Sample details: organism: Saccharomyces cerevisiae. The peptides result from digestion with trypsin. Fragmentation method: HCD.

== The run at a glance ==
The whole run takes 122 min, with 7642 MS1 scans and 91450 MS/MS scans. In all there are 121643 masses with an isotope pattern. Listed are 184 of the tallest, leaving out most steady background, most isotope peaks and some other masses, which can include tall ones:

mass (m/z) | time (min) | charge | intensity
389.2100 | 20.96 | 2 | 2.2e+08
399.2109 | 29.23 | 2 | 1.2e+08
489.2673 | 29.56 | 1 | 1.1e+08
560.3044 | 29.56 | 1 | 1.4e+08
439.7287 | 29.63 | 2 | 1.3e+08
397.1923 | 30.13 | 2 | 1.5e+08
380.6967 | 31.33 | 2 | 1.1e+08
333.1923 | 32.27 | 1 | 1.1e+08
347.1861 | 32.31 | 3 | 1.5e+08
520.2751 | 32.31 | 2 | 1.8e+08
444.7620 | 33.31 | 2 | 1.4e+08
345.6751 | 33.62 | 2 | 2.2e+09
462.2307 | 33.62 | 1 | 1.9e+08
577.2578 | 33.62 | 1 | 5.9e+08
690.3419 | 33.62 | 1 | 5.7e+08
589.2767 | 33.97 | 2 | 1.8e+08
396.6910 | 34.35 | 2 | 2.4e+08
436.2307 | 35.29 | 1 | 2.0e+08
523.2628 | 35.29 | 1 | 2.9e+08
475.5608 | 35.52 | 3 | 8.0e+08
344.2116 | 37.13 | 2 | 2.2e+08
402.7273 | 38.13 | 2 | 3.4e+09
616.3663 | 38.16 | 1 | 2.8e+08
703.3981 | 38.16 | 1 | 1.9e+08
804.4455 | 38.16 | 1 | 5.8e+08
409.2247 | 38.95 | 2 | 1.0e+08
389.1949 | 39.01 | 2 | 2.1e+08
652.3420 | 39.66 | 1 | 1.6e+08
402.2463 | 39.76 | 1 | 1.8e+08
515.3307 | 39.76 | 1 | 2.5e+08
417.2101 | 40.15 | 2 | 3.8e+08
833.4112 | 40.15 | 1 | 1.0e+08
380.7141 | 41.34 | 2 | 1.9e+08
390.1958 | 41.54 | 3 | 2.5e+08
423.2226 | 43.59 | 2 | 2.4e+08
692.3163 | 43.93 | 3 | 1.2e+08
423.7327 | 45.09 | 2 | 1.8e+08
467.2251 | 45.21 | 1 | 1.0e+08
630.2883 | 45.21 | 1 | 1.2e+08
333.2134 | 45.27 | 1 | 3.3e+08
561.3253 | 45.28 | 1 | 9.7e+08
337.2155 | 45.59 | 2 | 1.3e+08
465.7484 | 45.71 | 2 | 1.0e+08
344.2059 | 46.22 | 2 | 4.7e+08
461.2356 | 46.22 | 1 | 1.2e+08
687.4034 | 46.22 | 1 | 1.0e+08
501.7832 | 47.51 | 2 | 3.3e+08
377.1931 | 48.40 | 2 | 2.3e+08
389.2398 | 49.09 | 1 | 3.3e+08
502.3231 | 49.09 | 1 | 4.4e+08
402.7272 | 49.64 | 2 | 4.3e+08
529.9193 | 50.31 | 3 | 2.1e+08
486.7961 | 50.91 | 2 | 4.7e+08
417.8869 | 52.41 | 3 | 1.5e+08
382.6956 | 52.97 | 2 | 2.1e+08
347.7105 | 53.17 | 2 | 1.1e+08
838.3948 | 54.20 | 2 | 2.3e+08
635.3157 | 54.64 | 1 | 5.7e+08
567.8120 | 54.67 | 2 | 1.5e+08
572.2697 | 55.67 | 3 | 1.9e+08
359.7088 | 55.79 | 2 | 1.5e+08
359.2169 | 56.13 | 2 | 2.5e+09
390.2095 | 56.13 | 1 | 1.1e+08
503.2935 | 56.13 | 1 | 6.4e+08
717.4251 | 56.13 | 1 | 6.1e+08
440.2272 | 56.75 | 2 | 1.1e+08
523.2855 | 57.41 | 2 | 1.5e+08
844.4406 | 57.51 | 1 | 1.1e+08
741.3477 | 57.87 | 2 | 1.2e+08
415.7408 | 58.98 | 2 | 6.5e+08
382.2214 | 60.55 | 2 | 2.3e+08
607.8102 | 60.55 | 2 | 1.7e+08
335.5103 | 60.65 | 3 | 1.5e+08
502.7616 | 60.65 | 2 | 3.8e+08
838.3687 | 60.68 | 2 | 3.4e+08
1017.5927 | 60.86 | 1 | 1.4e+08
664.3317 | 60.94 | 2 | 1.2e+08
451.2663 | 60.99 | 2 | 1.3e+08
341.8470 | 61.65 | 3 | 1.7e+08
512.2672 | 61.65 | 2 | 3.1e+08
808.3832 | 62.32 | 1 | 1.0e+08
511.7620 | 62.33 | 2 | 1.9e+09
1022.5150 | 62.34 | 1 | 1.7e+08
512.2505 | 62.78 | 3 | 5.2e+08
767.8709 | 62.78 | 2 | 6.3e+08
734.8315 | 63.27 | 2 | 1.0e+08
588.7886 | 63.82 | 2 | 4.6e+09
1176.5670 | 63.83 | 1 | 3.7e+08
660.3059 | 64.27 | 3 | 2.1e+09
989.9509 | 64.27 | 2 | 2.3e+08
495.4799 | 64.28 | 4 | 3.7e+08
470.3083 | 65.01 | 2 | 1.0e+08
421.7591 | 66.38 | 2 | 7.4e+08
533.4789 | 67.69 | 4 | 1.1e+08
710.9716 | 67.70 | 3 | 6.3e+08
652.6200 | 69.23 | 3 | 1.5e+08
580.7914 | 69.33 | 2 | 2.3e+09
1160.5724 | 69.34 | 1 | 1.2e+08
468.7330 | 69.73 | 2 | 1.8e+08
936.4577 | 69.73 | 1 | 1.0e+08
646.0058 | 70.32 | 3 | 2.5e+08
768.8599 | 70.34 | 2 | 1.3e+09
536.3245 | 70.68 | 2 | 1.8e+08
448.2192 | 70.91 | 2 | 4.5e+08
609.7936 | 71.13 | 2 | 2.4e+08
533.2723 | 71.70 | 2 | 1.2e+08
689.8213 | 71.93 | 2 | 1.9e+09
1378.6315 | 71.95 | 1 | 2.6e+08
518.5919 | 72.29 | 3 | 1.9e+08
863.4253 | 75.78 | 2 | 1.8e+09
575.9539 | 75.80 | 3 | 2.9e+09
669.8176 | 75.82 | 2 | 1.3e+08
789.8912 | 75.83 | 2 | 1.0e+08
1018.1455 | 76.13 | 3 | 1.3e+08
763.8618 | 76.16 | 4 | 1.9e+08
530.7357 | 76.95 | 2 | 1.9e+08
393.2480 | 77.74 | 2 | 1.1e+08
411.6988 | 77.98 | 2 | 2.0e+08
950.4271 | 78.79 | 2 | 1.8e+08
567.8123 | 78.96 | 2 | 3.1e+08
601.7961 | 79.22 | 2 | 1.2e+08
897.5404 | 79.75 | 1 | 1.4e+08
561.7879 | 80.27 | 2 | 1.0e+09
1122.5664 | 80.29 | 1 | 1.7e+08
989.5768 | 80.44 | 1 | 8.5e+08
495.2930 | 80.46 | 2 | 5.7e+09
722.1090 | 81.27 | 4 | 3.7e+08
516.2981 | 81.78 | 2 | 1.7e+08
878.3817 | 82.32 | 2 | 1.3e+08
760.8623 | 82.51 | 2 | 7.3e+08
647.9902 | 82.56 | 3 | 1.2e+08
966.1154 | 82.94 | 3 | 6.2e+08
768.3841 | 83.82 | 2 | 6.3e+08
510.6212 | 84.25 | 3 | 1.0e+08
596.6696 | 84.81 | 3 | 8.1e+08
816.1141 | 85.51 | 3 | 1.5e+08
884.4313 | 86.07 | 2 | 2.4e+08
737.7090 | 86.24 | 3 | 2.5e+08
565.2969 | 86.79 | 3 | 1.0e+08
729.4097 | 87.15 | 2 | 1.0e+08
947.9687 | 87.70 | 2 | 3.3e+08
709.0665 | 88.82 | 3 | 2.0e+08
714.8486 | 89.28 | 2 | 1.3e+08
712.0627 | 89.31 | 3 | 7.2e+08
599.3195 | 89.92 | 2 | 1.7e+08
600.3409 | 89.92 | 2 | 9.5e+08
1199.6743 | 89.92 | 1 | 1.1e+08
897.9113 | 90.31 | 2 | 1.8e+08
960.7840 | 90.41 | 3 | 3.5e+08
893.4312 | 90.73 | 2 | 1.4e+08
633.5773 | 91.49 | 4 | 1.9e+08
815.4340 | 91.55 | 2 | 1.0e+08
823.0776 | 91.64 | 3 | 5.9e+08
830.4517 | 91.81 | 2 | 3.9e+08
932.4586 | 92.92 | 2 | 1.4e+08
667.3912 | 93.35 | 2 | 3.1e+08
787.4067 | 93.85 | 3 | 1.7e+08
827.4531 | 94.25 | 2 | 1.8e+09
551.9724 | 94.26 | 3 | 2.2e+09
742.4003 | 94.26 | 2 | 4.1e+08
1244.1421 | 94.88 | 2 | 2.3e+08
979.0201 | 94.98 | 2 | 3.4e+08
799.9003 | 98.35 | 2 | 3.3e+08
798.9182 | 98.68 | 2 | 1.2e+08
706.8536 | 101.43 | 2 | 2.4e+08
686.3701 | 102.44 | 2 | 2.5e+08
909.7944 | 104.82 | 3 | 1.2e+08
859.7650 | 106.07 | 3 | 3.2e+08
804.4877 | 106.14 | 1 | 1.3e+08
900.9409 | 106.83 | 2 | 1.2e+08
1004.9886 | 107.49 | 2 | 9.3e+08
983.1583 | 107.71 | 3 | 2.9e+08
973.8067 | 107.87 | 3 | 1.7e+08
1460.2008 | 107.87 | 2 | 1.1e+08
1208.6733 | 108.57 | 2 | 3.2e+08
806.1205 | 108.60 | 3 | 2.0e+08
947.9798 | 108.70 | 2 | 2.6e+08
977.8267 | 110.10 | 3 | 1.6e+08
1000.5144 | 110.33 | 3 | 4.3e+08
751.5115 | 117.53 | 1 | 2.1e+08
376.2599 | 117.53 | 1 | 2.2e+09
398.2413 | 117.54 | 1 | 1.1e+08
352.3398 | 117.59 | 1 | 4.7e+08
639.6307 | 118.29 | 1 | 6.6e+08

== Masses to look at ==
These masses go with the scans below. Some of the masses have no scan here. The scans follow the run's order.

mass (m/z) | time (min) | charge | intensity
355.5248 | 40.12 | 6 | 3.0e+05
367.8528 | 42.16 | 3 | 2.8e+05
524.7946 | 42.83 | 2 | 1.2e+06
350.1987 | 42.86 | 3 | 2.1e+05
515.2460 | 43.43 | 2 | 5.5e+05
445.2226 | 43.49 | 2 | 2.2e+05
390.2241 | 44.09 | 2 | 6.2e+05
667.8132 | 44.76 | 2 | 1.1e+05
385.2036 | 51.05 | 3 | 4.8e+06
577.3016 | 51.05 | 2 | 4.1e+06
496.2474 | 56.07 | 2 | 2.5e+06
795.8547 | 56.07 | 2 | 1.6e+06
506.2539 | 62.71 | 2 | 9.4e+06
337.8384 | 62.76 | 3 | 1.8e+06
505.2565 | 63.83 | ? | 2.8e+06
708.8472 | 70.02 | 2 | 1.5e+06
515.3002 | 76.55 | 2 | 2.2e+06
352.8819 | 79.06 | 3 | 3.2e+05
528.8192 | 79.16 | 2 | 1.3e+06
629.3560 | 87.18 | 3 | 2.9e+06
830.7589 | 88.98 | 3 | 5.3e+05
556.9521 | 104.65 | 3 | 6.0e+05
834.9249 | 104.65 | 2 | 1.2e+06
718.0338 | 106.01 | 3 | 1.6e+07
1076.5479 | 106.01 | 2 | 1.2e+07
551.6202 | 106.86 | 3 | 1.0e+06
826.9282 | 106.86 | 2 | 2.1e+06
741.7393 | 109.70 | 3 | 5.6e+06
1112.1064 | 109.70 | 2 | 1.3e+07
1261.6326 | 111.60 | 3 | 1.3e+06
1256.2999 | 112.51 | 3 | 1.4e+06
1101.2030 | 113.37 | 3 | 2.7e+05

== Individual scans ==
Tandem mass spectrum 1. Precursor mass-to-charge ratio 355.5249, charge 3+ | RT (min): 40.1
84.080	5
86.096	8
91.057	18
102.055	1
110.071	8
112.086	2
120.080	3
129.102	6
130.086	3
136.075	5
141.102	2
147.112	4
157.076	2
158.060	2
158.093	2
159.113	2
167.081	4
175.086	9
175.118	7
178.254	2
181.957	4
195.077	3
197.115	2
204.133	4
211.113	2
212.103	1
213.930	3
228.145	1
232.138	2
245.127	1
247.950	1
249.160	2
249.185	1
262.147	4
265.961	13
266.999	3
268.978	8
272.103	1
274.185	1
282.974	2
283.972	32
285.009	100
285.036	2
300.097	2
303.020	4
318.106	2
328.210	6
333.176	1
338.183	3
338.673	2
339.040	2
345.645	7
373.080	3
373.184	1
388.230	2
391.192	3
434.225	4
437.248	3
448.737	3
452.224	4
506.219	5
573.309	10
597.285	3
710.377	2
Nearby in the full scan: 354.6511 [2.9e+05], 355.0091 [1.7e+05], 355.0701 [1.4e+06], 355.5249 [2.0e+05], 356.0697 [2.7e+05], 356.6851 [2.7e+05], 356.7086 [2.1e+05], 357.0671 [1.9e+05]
What it could be: no reliable match

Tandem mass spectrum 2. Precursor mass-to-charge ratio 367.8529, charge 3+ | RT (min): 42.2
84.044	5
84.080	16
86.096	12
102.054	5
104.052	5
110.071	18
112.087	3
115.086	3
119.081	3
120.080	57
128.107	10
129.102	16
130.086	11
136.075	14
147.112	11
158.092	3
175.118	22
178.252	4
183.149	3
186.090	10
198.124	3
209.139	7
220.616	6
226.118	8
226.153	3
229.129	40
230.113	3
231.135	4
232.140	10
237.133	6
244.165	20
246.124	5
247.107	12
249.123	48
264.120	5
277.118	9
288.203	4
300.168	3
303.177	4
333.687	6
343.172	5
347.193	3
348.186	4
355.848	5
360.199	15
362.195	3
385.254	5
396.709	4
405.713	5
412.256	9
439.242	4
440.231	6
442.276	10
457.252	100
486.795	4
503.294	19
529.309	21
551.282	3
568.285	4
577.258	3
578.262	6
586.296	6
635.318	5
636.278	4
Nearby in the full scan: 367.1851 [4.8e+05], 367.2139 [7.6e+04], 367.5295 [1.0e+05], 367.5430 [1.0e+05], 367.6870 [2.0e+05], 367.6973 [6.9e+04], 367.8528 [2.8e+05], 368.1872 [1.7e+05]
What it could be:
* QYSGHSGPIR (very high, 99%)
Fragment assignments:
- 84.04: Imm-Q-NH3
- 86.10: Imm-L/I
- 110.07: Imm-H
- 112.09: Imm-R-NH3
- 136.08: Imm-Y
- 158.09: y1-NH3
- 175.12: y1
- 288.20: y2
- 333.69: y6 2+
- 362.20: y7 2+
- 385.25: y3
- 396.71: y8-H2O 2+
- 405.71: y8 2+
- 442.28: y4
- 529.31: y5

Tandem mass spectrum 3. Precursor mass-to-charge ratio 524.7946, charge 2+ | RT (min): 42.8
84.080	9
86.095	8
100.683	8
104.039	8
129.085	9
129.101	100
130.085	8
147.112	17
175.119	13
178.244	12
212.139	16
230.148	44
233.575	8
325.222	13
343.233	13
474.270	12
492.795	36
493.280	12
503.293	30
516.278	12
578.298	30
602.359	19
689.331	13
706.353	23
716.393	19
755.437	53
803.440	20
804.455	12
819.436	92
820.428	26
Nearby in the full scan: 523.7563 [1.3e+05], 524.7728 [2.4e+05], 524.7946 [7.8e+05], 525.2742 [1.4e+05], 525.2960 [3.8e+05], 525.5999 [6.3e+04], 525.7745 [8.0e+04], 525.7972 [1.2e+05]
What it could be:
* TKLQGM(ox)LNK (high, 90%)
Fragment assignments:
- 84.08: Imm-K-NH3
- 86.10: Imm-L/I
- 129.10: y1-H2O
- 130.09: y1-NH3
- 147.11: y1
- 212.14: b2-H2O
- 230.15: b2
- 325.22: b3-H2O
- 343.23: b3
- 474.27: y8 2+
- 492.80: p-CH4SO 2+
- 516.28: p-NH3 2+
- 578.30: y5
- 689.33: y6-NH3
- 706.35: y6
- 755.44: y7-CH4SO
- 819.44: y7

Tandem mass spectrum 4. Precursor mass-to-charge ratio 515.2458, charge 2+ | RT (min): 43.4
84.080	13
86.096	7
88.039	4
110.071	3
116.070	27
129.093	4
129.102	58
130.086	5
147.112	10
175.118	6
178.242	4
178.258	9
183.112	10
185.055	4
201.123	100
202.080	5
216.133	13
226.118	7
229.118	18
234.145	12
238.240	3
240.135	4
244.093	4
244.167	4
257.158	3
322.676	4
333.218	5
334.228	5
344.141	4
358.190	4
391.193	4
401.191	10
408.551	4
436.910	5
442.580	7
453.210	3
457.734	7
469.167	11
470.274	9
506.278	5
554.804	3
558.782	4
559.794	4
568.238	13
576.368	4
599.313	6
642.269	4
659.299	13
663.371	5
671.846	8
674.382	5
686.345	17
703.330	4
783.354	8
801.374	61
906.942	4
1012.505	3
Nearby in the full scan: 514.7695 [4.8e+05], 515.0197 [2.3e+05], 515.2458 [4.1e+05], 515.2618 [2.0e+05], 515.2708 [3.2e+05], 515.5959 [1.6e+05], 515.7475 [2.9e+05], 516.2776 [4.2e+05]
What it could be:
* DLDSEHVSK (very high, 99%)
Fragment assignments:
- 84.08: Imm-K-NH3
- 86.10: Imm-L/I
- 88.04: a1
- 110.07: Imm-H
- 129.10: y1-H2O
- 130.09: y1-NH3
- 147.11: y1
- 201.12: a2
- 216.13: y2-H2O
- 229.12: b2
- 234.15: y2
- 333.22: y3
- 344.14: b3
- 401.19: y7 2+
- 453.21: int SEHV
- 457.73: y8 2+
- 469.17: int DSEH
- 470.27: y4
- 599.31: y5
- 686.35: y6
- 783.35: y7-H2O
- 801.37: y7

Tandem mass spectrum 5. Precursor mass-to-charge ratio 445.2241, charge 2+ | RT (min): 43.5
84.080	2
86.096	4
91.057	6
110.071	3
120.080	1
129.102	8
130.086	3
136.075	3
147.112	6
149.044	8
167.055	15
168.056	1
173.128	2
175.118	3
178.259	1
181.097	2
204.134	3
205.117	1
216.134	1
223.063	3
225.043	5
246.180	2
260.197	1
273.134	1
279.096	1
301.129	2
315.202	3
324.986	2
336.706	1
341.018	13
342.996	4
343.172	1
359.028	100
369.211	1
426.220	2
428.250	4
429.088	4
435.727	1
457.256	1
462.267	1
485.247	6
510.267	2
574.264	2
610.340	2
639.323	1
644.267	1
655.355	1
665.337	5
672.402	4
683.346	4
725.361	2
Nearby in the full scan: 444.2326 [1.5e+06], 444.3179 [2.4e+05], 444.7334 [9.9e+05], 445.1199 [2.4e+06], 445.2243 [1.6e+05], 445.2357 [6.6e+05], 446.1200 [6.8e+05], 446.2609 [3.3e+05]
What it could be:
* HYVDEVK (high, 90%)
Fragment assignments:
- 84.08: Imm-K-NH3
- 110.07: Imm-H
- 129.10: y1-H2O
- 130.09: y1-NH3
- 136.08: Imm-Y
- 147.11: y1
- 246.18: y2
- 273.13: a2
- 301.13: b2
- 644.27: b5

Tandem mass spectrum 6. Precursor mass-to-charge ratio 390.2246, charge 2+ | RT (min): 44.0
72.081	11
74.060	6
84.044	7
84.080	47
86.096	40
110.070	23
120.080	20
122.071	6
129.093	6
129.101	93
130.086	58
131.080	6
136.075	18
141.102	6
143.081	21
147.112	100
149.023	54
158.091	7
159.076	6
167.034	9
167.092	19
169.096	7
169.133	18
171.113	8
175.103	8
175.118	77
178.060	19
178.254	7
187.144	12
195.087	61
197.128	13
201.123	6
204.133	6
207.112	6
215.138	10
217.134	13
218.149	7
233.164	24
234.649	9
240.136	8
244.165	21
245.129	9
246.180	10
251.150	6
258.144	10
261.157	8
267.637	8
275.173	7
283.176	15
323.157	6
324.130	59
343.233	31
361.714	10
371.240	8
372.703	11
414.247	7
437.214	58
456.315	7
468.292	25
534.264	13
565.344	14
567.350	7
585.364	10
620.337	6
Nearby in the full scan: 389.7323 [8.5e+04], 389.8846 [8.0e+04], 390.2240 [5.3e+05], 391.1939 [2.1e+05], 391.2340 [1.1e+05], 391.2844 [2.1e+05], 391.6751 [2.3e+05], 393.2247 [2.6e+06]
What it could be:
* GHELPVK (very high, 99%)
Fragment assignments:
- 72.08: Imm-V
- 84.04: Imm-E-H2O
- 84.08: Imm-K-NH3
- 86.10: Imm-L/I
- 110.07: Imm-H
- 129.10: y1-H2O
- 130.09: y1-NH3
- 147.11: y1
- 167.09: a2
- 169.13: int PV-CO
- 195.09: b2
- 197.13: int PV
- 246.18: y2
- 267.64: b5 2+
- 324.13: b3
- 343.23: y3
- 361.71: y6 2+
- 437.21: b4
- 456.32: y4
- 534.26: b5
- 567.35: y5-H2O
- 585.36: y5

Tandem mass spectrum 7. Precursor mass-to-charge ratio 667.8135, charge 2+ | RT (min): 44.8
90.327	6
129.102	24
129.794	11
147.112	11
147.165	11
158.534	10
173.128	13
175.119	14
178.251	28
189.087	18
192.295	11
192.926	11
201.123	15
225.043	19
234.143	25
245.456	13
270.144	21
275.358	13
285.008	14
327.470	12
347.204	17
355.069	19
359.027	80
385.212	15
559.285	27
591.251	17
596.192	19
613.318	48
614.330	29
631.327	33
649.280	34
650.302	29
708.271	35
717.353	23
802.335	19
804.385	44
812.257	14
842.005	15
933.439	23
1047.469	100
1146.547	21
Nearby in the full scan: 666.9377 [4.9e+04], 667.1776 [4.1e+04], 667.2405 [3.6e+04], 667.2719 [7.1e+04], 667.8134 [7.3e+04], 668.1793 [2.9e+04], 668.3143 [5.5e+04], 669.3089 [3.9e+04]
What it could be:
* STVGGESGTPDTAR (very high, 99%)
Fragment assignments:
- 175.12: y1
- 189.09: b2
- 270.14: b3-H2O
- 347.20: y3
- 559.29: y5
- 717.35: y7
- 804.39: y8
- 933.44: y9
- 1047.47: y11
- 1146.55: y12

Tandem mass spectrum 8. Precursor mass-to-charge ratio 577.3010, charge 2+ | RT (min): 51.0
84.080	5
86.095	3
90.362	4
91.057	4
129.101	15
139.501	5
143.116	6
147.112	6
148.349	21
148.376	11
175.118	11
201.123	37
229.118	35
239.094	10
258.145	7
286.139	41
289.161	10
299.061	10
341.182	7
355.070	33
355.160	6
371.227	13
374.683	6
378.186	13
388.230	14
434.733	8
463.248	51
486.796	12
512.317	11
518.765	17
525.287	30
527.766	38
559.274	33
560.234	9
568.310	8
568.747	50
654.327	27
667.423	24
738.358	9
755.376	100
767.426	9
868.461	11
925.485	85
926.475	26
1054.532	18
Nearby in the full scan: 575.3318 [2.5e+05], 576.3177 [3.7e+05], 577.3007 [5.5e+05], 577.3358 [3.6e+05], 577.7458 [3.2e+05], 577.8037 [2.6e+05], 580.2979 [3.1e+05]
What it could be:
* VEGITEHVNR (very high, 99%)
Fragment assignments:
- 86.10: Imm-L/I
- 175.12: y1
- 201.12: a2
- 229.12: b2
- 258.15: a3
- 286.14: b3
- 289.16: y2
- 374.68: b7-H2O 2+
- 388.23: y3
- 434.73: y7 2+
- 463.25: y8 2+
- 518.77: y9-H2O 2+
- 525.29: y4
- 527.77: y9 2+
- 654.33: y5
- 738.36: y6-NH3
- 755.38: y6
- 868.46: y7
- 925.49: y8
- 1054.53: y9

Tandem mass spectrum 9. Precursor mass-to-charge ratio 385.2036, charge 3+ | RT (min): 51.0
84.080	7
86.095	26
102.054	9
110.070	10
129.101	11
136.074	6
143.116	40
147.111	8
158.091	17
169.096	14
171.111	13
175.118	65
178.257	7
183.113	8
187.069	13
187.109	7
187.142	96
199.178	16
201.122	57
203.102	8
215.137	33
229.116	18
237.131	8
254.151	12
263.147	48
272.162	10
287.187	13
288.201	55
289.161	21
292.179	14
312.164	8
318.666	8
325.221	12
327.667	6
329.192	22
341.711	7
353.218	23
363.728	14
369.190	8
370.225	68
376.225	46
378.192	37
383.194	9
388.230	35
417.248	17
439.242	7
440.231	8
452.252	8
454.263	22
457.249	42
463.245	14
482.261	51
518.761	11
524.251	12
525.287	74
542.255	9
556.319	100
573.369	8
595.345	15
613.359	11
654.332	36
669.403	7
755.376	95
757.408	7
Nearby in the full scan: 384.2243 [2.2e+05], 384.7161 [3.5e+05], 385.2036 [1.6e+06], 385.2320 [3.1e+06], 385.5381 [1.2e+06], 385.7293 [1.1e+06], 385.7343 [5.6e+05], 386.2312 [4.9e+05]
Same neutral mass as scan 8, in a different charge state and at about the same time. Shared peaks include scan 8's b2, y1, y2, y3, y4, y5, y6 and y8 2+.
What it could be:
* VEGITEHVNR (very high, 99%)
Fragment assignments:
- 86.10: Imm-L/I
- 102.05: Imm-E
- 110.07: Imm-H
- 143.12: int GI-CO
- 158.09: y1-NH3
- 171.11: int GI
- 175.12: y1
- 187.07: int EG
- 187.14: int IT-CO
- 201.12: a2
- 215.14: int IT
- 229.12: b2
- 254.15: int GIT-H2O
- 263.15: y4 2+
- 272.16: int GIT
- 289.16: y2
- 318.67: y5-H2O 2+
- 327.67: y5 2+
- 369.19: y6-H2O 2+
- 378.19: y6 2+
- 388.23: y3
- 463.25: y8 2+
- 482.26: b5-H2O
- 518.76: y9-H2O 2+
- 525.29: y4
- 654.33: y5
- 755.38: y6

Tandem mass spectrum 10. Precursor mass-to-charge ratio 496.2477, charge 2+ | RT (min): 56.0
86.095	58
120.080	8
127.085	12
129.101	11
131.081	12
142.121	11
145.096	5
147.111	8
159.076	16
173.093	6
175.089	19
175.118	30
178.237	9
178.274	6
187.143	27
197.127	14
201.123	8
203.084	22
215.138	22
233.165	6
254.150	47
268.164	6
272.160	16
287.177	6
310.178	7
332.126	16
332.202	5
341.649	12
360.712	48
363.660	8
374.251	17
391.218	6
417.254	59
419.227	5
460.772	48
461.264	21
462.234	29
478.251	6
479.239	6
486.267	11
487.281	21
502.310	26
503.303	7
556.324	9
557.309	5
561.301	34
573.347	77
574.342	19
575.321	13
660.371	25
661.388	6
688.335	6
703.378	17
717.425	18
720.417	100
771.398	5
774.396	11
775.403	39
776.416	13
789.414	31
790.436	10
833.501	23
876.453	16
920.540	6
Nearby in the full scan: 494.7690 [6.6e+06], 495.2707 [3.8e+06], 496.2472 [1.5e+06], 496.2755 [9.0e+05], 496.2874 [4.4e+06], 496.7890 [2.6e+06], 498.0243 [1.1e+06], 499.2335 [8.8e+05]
What it could be:
* AMEVVASER (very high, 99%)
Fragment assignments:
- 175.09: a2
- 175.12: y1
- 203.08: b2
- 332.13: b3
- 462.23: y4
- 561.30: y5
- 660.37: y6
- 688.34: b7
- 771.40: y7-H2O
- 789.41: y7

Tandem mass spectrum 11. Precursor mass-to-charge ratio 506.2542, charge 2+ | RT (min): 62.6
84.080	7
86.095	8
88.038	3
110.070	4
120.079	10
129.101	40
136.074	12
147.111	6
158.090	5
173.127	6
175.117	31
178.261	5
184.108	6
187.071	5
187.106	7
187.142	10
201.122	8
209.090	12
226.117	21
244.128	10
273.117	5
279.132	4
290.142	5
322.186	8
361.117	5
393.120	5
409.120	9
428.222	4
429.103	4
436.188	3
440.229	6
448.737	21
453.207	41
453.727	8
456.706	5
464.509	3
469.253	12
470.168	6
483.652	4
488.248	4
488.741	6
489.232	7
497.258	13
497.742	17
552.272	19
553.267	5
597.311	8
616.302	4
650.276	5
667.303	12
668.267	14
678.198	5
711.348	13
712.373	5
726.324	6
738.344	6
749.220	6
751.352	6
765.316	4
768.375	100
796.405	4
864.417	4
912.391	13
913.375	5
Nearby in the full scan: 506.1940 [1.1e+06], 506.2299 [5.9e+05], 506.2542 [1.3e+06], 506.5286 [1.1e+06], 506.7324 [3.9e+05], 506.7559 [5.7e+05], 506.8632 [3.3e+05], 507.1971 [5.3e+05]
What it could be:
* DKGNQFFR (very high, 99%)
Fragment assignments:
- 84.08: Imm-K-NH3
- 88.04: a1
- 120.08: Imm-F
- 158.09: y1-NH3
- 175.12: y1
- 226.12: b2-H2O
- 244.13: b2
- 322.19: y2
- 428.22: int KGNQ
- 440.23: y7-NH3 2+
- 448.74: y7 2+
- 469.25: y3
- 497.74: p-NH3 2+
- 597.31: y4
- 711.35: y5
- 751.35: y6-NH3
- 768.38: y6

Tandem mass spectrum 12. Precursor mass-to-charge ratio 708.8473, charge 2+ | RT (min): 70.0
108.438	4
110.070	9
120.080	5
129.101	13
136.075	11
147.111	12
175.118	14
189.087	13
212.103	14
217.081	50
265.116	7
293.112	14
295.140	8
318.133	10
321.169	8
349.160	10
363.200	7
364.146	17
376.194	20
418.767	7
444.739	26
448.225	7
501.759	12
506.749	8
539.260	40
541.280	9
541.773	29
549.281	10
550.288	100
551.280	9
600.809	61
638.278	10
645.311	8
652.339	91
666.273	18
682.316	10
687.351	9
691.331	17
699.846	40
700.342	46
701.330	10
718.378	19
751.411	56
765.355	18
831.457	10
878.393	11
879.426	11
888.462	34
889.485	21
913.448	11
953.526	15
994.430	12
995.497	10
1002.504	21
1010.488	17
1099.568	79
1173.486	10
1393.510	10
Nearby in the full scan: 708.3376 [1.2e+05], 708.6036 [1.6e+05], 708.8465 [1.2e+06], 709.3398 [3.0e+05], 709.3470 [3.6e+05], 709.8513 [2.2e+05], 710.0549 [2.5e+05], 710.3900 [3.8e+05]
What it could be:
* SETPNHVLYSNR (very high, 99%)
Fragment assignments:
- 110.07: Imm-H
- 136.08: Imm-Y
- 175.12: y1
- 189.09: a2
- 212.10: int PN
- 217.08: b2
- 318.13: b3
- 349.16: int PNH
- 376.19: y3
- 444.74: y7 2+
- 501.76: y8 2+
- 539.26: y4
- 541.28: y9-H2O 2+
- 541.77: y9-NH3 2+
- 550.29: y9 2+
- 600.81: y10 2+
- 652.34: y5
- 666.27: b6
- 699.85: p-H2O 2+
- 700.34: p-NH3 2+
- 751.41: y6
- 765.36: b7
- 888.46: y7
- 1002.50: y8
- 1099.57: y9

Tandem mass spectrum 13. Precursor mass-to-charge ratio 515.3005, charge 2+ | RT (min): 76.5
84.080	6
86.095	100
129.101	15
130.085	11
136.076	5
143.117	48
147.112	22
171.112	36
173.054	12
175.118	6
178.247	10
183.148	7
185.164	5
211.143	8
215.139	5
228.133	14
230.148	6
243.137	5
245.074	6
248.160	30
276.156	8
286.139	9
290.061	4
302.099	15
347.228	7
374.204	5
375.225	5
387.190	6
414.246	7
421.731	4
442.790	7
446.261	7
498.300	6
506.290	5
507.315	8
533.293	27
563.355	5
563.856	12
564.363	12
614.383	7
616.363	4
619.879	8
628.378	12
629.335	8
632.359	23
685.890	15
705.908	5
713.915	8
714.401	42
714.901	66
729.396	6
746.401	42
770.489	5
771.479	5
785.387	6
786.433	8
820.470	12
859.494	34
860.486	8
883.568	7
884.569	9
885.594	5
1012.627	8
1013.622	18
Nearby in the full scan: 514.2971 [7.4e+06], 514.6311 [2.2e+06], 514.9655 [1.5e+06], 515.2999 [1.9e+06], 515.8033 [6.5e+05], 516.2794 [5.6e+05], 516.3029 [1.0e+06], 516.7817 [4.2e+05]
What it could be:
* GILNVSAVEK (very high, 99%)
Fragment assignments:
- 84.08: Imm-K-NH3
- 86.10: Imm-L/I
- 129.10: y1-H2O
- 130.09: y1-NH3
- 143.12: a2
- 147.11: y1
- 171.11: b2
- 228.13: int LN
- 276.16: y2
- 375.23: y3
- 387.19: int SAVE
- 421.73: y8-NH3 2+
- 446.26: y4
- 506.29: p-H2O 2+
- 533.29: y5
- 632.36: y6
- 746.40: y7
- 859.49: y8

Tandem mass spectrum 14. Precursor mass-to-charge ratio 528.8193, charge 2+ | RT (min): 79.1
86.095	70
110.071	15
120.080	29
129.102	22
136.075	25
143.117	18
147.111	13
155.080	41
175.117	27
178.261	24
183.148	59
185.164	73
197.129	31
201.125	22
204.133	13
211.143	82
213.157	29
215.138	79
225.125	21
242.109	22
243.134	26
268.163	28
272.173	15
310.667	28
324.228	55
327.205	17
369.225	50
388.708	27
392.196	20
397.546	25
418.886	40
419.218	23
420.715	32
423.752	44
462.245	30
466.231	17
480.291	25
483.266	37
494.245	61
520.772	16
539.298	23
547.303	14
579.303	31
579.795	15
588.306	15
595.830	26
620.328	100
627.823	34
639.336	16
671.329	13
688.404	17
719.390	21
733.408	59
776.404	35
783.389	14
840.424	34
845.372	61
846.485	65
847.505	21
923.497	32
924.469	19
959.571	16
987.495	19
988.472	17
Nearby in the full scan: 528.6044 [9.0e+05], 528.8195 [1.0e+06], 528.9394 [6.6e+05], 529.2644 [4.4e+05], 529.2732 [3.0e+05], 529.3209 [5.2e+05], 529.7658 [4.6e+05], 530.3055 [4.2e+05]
What it could be:
* PLLLHNPPR (very high, 99%)
Fragment assignments:
- 86.10: Imm-L/I
- 110.07: Imm-H
- 175.12: y1
- 183.15: a2
- 211.14: b2
- 272.17: y2
- 310.67: y5 2+
- 324.23: b3
- 369.23: y3
- 423.75: y7 2+
- 462.25: int LHNP
- 480.29: y8 2+
- 483.27: y4
- 620.33: y5
- 688.40: b6
- 733.41: y6
- 846.49: y7
- 959.57: y8

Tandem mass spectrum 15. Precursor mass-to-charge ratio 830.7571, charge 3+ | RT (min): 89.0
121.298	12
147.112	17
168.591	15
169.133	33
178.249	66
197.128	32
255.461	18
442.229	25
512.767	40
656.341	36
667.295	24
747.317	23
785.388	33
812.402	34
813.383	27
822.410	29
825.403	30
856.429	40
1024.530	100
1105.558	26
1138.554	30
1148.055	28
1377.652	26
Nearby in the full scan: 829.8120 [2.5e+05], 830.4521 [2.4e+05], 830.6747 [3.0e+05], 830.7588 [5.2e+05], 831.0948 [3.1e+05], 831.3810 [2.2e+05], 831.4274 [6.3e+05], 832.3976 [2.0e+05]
What it could be:
* PVMQSILQQAQQNPAALQEHMK (high, 90%)
Fragment assignments:
- 147.11: y1
- 169.13: a2
- 197.13: b2
- 442.23: int ALQE
- 512.77: y9 2+
- 656.34: b6
- 785.39: y6
- 856.43: y7
- 1024.53: y9
- 1138.55: y10
- 1377.65: y12-NH3

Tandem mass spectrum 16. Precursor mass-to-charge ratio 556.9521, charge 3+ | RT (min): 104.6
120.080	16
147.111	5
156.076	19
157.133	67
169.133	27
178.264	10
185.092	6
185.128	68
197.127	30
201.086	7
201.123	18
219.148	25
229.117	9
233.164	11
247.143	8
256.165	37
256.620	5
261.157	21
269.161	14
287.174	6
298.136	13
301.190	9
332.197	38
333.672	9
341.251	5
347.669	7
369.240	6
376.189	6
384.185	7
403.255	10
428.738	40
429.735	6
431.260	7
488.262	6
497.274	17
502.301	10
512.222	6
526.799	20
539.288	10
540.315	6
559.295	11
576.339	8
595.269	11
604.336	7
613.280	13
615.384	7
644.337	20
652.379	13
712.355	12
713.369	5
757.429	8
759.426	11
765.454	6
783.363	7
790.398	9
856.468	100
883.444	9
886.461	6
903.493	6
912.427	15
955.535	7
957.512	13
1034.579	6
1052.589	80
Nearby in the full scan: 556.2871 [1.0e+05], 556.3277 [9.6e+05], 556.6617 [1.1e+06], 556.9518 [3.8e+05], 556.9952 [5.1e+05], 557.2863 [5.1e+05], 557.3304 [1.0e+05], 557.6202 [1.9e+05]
What it could be:
* HLNM(ox)TVAELFLDIH (very high, 98%)
Fragment assignments:
- 120.08: Imm-F
- 156.08: y1
- 256.62: b4 2+
- 269.16: y2
- 298.14: b5-H2O 2+
- 347.67: b6-H2O 2+
- 384.19: y3
- 497.27: y4
- 512.22: b4
- 595.27: b5-H2O
- 613.28: b5
- 644.34: y5
- 712.36: b6
- 757.43: y6
- 886.46: y7
- 912.43: b8
- 957.51: y8

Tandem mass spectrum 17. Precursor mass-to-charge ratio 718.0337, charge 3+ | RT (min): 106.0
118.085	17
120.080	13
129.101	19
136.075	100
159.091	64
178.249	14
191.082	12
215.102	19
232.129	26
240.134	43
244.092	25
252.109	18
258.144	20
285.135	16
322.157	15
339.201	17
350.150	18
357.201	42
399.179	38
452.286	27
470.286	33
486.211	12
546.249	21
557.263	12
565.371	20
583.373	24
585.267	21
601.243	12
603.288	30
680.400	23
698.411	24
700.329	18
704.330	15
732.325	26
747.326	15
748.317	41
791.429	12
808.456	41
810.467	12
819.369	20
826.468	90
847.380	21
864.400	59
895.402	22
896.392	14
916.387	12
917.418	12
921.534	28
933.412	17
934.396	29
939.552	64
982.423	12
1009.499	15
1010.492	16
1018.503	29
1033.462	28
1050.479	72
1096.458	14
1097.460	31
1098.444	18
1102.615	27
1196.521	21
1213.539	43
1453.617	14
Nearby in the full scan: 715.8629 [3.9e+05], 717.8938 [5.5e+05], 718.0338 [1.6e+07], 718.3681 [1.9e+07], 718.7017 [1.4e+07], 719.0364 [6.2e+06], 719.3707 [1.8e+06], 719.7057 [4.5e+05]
What it could be:
* EKVLLDQIYWFNHFSNV (very high, 99%)
Fragment assignments:
- 118.09: y1
- 120.08: Imm-F
- 136.08: Imm-Y
- 159.09: Imm-W
- 215.10: y2-NH3
- 232.13: y2
- 240.13: b2-H2O
- 244.09: int DQ
- 252.11: int NH
- 258.14: b2
- 285.14: int HF
- 322.16: int YW-CO
- 339.20: b3-H2O
- 350.15: int YW
- 399.18: int FNH
- 452.29: b4-H2O
- 486.21: int NHFS
- 546.25: int FNHF
- 565.37: b5-H2O
- 603.29: y5
- 680.40: b6-H2O
- 698.41: b6
- 808.46: b7-H2O
- 826.47: b7
- 847.38: y7-NH3
- 864.40: y7
- 921.53: b8-H2O
- 939.55: b8
- 1009.50: b16-NH3 2+
- 1050.48: y8
- 1102.62: b9
- 1196.52: y9-NH3
- 1213.54: y9

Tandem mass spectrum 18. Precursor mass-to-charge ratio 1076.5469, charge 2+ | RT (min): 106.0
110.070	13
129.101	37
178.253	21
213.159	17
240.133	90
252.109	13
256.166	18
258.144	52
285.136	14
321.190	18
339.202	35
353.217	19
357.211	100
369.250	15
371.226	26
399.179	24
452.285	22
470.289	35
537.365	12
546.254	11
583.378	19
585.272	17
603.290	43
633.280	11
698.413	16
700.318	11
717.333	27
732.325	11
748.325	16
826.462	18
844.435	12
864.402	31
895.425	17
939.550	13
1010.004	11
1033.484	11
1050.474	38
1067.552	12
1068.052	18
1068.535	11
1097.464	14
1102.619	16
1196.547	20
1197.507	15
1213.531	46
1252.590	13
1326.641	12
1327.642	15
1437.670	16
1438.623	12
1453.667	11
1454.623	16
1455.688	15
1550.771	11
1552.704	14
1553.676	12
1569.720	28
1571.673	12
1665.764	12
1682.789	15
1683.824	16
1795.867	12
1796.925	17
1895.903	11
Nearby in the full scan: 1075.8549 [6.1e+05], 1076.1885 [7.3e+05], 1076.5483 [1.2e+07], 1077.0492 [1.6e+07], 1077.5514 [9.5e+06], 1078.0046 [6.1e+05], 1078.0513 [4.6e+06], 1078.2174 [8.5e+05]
The same neutral mass as scan 17, in a different charge state and at about the same time. The peaks in common include that scan's b6, b7, b8, b9, y5, y7, y8 and y9.
What it could be:
* EKVLLDQIYWFNHFSNV (very high, 99%)
Fragment assignments:
- 110.07: Imm-H
- 213.16: int VL
- 240.13: b2-H2O
- 252.11: int NH
- 258.14: b2
- 285.14: int HF
- 339.20: b3-H2O
- 357.21: b3
- 399.18: int FNH
- 452.29: b4-H2O
- 470.29: b4
- 583.38: b5
- 585.27: y5-H2O
- 603.29: y5
- 698.41: b6
- 700.32: y6-NH3
- 717.33: y6
- 826.46: b7
- 864.40: y7
- 939.55: b8
- 1050.47: y8
- 1067.55: p-H2O 2+
- 1068.05: p-NH3 2+
- 1102.62: b9
- 1213.53: y9
- 1326.64: y10
- 1327.64: y10 isotope
- 1437.67: y11-NH3
- 1552.70: y12-NH3
- 1569.72: y12
- 1665.76: y13-NH3
- 1682.79: y13
- 1795.87: y14

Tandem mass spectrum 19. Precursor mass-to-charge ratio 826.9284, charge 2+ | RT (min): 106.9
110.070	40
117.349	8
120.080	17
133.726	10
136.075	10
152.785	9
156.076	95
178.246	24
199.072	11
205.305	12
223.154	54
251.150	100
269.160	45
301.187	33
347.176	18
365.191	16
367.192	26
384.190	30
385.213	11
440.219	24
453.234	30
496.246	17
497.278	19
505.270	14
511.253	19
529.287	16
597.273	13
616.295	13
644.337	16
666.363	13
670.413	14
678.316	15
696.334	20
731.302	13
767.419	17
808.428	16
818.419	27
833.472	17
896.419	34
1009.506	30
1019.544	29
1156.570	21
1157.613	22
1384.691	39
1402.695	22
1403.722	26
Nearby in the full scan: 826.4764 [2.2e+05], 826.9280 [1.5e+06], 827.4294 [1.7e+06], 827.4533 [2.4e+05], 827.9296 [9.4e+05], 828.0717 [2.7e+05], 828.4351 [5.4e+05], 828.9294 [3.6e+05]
Relative to scan 16, this peptide measures about 15.99 Da lighter. The peaks in common include that scan's y1, y2, y3, y4 and y5. Moved by the same mass: scan 16's b8 to 896.42.
What it could be:
* HLNMTVAELFLDIH (very high, 99%)
Fragment assignments:
- 110.07: Imm-H
- 120.08: Imm-F
- 156.08: y1
- 223.15: a2
- 251.15: b2
- 269.16: y2
- 347.18: b3-H2O
- 365.19: b3
- 384.19: y3
- 496.25: b9-H2O 2+
- 497.28: y4
- 597.27: b5
- 644.34: y5
- 696.33: b6
- 818.42: p-NH3 2+
- 896.42: b8
- 1009.51: b9
- 1156.57: b10
- 1157.61: y10
- 1384.69: b12
- 1402.70: y12

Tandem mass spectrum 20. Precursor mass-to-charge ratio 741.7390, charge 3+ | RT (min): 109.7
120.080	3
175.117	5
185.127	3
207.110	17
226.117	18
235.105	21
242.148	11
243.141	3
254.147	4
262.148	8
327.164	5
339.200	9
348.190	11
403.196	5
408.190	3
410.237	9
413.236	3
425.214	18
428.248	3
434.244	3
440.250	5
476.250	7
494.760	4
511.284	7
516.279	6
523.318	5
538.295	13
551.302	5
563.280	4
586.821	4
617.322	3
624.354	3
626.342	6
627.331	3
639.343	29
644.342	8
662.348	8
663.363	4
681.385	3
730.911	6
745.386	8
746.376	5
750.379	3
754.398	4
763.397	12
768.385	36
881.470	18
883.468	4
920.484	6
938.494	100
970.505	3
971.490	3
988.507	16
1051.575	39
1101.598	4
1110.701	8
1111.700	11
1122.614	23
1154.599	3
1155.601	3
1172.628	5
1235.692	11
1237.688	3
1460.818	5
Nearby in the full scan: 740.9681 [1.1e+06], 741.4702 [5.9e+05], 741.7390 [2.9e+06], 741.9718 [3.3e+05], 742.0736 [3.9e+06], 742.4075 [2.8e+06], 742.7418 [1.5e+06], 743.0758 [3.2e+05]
What it could be:
* SFLQSVTPQLALGLETLYSR (very high, 99%)
Fragment assignments:
- 120.08: Imm-F
- 175.12: y1
- 185.13: int LA
- 207.11: a2
- 226.12: int PQ
- 235.11: b2
- 242.15: int LQ
- 262.15: y2
- 327.16: int TPQ
- 339.20: int PQL
- 348.19: b3
- 408.19: y3-NH3
- 410.24: int PQLA
- 413.24: int LGLE
- 425.21: y3
- 428.25: int LQSV
- 440.25: int TPQL
- 476.25: b4
- 538.30: y4
- 563.28: b5
- 639.34: y5
- 644.34: b6-H2O
- 662.35: b6
- 730.91: y13 2+
- 745.39: b7-H2O
- 746.38: b7-NH3
- 750.38: y6-H2O
- 763.40: b7
- 768.39: y6
- 881.47: y7
- 920.48: y8-H2O
- 938.49: y8
- 970.51: b9-H2O
- 971.49: b9-NH3
- 988.51: b9
- 1051.58: y9
- 1101.60: b10
- 1122.61: y10
- 1155.60: b11-NH3
- 1172.63: b11
- 1235.69: y11
- 1460.82: y13

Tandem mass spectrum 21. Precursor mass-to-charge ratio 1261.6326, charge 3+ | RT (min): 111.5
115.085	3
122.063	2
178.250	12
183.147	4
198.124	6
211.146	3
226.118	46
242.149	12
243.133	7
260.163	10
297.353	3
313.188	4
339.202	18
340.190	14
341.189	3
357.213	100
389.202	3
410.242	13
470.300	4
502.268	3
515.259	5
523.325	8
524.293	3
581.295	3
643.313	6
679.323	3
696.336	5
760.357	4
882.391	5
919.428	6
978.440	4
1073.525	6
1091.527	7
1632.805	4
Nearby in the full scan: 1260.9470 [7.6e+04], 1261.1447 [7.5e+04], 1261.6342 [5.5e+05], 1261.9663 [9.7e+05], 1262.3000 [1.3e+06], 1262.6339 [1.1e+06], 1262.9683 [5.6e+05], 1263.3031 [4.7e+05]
What it could be:
* IGC[+71.0371]GLQFETAGNQELLM[+15.9949]LQQGLDADGNPLQALPQL (low, 60%)
* another sequence or form (low, 40%)
Fragment assignments:
- 198.12: int PQ-CO
- 211.15: int PL
- 226.12: int PQ
- 242.15: y2-H2O
- 243.13: y2-NH3
- 260.16: y2
- 313.19: int LQA
- 339.20: y3-H2O
- 340.19: y3-NH3
- 357.21: y3
- 410.24: int PLQA
- 470.30: y4
- 502.27: int LM[+15.9949]LQ
- 515.26: b5
- 523.33: int PLQAL
- 643.31: b6
- 919.43: b8
- 1073.53: b10-H2O
- 1091.53: b10
- 1632.81: y16-NH3

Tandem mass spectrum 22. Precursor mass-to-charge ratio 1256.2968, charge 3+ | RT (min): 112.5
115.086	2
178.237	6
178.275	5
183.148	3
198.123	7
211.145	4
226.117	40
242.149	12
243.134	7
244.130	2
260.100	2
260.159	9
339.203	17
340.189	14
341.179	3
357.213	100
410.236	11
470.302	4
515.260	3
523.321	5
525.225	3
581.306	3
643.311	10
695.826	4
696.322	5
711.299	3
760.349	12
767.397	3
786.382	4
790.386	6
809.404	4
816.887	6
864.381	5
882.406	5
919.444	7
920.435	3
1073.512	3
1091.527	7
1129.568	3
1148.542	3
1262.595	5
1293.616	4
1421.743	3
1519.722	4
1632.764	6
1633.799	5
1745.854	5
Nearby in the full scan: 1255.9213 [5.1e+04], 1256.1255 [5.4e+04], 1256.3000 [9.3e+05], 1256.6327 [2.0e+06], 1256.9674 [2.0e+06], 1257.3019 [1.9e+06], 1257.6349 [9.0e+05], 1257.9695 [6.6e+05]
What it could be:
* IGC[+71.0371]GLQFETAGNQELLMLQQGLDADGNPLQALPQL (high, 90%)
Fragment assignments:
- 183.15: int PL-CO
- 198.12: int PQ-CO
- 211.15: int PL
- 226.12: int PQ
- 242.15: y2-H2O
- 243.13: y2-NH3
- 260.16: y2
- 339.20: y3-H2O
- 340.19: y3-NH3
- 357.21: y3
- 410.24: int PLQA
- 470.30: y4
- 515.26: b5
- 523.32: int PLQAL
- 643.31: b6
- 790.39: b7
- 919.44: b8
- 1073.51: b10-H2O
- 1091.53: b10
- 1148.54: b11
- 1262.60: b12
- 1632.76: b15
- 1745.85: b16

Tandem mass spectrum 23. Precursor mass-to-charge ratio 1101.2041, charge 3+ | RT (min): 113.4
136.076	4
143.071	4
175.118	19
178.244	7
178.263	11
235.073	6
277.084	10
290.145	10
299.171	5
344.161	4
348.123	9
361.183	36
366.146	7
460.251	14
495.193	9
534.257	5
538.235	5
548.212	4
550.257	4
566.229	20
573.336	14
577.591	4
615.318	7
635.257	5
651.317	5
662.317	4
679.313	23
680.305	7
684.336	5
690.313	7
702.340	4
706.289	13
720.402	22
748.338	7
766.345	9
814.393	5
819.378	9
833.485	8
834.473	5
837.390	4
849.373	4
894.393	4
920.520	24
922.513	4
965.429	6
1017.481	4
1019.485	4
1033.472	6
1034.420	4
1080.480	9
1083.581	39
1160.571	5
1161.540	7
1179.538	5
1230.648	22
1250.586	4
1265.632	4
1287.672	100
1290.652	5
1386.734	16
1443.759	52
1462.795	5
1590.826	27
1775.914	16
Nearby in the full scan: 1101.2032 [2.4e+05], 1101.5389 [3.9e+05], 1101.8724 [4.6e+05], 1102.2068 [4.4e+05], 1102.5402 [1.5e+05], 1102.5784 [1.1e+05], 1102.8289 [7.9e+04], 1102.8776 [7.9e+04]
What it could be:
* AFM(ox)EALSAGADVSM(ox)IGQFGVGFYSLFLVADR (very high, 99%)
Fragment assignments:
- 136.08: Imm-Y
- 175.12: y1
- 235.07: int SM(ox)
- 277.08: int M(ox)E
- 290.15: y2
- 299.17: int IGQ
- 344.16: y3-NH3
- 348.12: int M(ox)EA
- 361.18: y3
- 366.15: b3
- 460.25: y4
- 495.19: b4
- 538.24: a5
- 548.21: b5-H2O
- 566.23: b5
- 573.34: y5
- 651.32: a6
- 679.31: b6
- 702.34: b7-CH4SO
- 720.40: y6
- 748.34: b7-H2O
- 766.35: b7
- 819.38: b8-H2O
- 833.49: y7
- 837.39: b8
- 894.39: b9
- 920.52: y8
- 965.43: b10
- 1080.48: b11
- 1083.58: y9
- 1160.57: y21-NH3 2+
- 1161.54: b12-H2O
- 1179.54: b12
- 1230.65: y10
- 1287.67: y11
- 1386.73: y12
- 1443.76: y13
- 1590.83: y14
- 1775.91: y16

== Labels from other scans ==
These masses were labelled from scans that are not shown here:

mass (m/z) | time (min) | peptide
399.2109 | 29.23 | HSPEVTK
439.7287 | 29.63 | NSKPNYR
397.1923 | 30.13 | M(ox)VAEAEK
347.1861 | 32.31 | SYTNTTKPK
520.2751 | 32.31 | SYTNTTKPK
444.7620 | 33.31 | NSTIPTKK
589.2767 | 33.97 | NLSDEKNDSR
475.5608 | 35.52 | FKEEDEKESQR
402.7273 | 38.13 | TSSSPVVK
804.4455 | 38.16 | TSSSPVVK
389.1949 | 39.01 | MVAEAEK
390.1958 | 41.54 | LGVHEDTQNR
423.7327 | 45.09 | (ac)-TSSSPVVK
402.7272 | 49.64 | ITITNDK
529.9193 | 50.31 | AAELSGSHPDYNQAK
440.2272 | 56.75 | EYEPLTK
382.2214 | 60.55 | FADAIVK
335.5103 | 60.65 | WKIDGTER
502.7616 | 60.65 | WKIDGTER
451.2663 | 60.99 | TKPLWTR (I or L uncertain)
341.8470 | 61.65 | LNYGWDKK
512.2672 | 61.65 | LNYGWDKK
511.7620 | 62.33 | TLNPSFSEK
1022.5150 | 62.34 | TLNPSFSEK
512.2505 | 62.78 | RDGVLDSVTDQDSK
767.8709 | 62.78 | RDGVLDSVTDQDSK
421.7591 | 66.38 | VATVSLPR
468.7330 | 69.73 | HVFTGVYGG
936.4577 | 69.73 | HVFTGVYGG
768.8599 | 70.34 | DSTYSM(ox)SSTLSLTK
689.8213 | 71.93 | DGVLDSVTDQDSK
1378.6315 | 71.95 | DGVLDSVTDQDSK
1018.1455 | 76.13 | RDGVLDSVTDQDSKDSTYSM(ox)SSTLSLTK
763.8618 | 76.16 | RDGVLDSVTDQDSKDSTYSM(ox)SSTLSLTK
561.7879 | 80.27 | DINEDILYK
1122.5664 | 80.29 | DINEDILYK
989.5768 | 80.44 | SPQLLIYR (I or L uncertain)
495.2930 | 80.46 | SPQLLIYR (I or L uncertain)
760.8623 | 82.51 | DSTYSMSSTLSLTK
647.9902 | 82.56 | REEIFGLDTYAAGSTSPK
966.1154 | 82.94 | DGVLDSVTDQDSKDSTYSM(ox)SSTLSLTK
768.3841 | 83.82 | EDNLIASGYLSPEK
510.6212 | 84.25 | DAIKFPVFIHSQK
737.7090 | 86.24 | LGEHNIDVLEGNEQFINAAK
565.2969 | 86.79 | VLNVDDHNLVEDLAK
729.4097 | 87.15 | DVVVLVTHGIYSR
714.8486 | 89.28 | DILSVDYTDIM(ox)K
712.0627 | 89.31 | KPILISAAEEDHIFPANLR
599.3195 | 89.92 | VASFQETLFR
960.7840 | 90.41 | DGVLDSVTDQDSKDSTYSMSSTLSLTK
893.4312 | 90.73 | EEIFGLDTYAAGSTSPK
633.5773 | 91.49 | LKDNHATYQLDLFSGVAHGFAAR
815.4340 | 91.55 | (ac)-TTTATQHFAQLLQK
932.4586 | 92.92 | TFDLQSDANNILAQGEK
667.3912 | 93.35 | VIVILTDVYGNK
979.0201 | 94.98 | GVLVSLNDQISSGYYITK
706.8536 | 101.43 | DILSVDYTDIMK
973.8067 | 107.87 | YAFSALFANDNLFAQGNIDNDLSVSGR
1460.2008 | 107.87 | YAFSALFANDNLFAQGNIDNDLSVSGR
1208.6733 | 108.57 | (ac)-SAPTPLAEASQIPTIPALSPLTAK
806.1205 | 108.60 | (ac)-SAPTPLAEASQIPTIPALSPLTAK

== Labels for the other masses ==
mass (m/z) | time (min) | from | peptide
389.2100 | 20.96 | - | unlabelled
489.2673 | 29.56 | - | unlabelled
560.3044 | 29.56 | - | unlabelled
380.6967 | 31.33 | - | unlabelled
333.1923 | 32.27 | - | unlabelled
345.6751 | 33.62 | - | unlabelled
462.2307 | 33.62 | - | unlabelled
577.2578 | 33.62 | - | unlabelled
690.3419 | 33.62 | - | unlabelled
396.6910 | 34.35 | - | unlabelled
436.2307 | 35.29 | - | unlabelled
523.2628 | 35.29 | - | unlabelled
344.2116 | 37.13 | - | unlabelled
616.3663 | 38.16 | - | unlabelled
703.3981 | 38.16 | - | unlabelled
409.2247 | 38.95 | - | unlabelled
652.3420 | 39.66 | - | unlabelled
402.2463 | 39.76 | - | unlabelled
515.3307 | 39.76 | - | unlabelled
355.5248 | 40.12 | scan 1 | unlabelled
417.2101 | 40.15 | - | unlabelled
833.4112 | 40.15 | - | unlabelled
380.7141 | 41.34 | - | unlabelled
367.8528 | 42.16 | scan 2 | QYSGHSGPIR
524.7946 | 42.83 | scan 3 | TKLQGM(ox)LNK
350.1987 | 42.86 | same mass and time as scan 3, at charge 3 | TKLQGM(ox)LNK
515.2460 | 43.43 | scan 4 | DLDSEHVSK
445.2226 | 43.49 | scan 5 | HYVDEVK
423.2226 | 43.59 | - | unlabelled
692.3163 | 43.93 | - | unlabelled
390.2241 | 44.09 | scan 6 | GHELPVK
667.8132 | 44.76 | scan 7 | STVGGESGTPDTAR
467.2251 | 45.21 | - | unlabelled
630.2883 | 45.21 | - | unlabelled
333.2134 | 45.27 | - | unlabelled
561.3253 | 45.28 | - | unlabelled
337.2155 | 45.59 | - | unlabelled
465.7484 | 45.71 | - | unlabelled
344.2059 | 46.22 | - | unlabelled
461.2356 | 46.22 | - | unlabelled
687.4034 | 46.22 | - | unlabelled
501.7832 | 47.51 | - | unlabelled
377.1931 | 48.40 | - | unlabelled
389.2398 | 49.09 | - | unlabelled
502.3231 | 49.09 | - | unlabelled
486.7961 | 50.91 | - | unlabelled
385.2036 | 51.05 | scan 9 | VEGITEHVNR
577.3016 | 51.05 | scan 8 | VEGITEHVNR
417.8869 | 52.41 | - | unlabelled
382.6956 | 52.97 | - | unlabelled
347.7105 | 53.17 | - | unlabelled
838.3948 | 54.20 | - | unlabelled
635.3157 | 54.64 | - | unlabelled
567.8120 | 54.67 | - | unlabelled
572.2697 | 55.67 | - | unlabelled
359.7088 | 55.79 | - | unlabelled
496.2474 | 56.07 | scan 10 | AMEVVASER
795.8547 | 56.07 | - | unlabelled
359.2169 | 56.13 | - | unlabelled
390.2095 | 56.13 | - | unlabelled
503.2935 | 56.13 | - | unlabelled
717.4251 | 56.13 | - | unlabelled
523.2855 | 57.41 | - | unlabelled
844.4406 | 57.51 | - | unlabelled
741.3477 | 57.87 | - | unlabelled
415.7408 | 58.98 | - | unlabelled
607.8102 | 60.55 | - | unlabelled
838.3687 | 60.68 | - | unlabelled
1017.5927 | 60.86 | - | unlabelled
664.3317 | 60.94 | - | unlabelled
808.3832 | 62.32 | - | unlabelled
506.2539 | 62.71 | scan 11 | DKGNQFFR
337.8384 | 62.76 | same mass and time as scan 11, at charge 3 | DKGNQFFR
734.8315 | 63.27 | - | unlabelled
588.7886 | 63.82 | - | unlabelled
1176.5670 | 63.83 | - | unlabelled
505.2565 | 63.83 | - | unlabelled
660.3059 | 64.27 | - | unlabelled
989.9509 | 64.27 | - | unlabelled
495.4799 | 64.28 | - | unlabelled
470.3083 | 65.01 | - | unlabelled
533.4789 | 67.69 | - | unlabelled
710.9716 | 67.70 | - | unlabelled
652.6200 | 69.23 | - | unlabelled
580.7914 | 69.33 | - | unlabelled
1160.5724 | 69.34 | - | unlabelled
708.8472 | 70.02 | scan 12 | SETPNHVLYSNR
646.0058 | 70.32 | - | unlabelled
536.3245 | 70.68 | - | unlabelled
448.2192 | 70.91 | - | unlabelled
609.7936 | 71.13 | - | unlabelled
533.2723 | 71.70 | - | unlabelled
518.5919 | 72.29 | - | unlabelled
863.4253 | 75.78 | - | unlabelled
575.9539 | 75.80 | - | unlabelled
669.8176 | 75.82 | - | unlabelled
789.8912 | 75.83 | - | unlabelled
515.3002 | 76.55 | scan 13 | GILNVSAVEK
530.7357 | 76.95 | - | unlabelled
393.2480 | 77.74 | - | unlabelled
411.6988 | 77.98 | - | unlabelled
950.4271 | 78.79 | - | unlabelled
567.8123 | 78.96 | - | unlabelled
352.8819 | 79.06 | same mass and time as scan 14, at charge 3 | PLLLHNPPR
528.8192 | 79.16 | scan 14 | PLLLHNPPR
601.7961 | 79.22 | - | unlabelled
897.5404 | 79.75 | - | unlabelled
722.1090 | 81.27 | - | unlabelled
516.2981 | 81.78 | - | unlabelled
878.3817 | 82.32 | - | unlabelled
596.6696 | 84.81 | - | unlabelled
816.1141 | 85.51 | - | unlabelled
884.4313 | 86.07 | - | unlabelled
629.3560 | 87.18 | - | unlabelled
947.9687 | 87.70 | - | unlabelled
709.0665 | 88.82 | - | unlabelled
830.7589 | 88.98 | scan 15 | PVMQSILQQAQQNPAALQEHMK
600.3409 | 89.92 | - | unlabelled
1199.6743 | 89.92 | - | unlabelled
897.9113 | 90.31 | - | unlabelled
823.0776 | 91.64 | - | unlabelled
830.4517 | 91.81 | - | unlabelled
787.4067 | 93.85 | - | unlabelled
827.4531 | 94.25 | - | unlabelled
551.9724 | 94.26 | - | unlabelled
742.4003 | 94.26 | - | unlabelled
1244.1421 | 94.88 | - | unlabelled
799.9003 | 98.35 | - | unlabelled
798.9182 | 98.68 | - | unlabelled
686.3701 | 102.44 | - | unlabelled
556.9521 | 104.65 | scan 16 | HLNM(ox)TVAELFLDIH
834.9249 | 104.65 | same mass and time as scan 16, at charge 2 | HLNM(ox)TVAELFLDIH
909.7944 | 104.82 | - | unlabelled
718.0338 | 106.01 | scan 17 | EKVLLDQIYWFNHFSNV
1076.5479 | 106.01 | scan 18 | EKVLLDQIYWFNHFSNV
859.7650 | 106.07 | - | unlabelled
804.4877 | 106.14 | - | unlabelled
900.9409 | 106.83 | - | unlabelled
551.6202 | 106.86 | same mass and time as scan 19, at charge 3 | HLNMTVAELFLDIH
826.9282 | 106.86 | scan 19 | HLNMTVAELFLDIH
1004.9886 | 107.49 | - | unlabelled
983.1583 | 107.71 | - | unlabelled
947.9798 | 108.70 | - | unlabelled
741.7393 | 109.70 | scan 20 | SFLQSVTPQLALGLETLYSR
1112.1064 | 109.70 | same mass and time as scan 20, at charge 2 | SFLQSVTPQLALGLETLYSR
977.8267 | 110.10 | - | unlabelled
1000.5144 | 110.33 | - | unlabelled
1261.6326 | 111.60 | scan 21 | IGC[+71.0371]GLQFETAGNQELLM[+15.9949]LQQGLDADGNPLQALPQL (uncertain)
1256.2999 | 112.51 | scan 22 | IGC[+71.0371]GLQFETAGNQELLMLQQGLDADGNPLQALPQL
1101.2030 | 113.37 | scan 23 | AFM(ox)EALSAGADVSM(ox)IGQFGVGFYSLFLVADR
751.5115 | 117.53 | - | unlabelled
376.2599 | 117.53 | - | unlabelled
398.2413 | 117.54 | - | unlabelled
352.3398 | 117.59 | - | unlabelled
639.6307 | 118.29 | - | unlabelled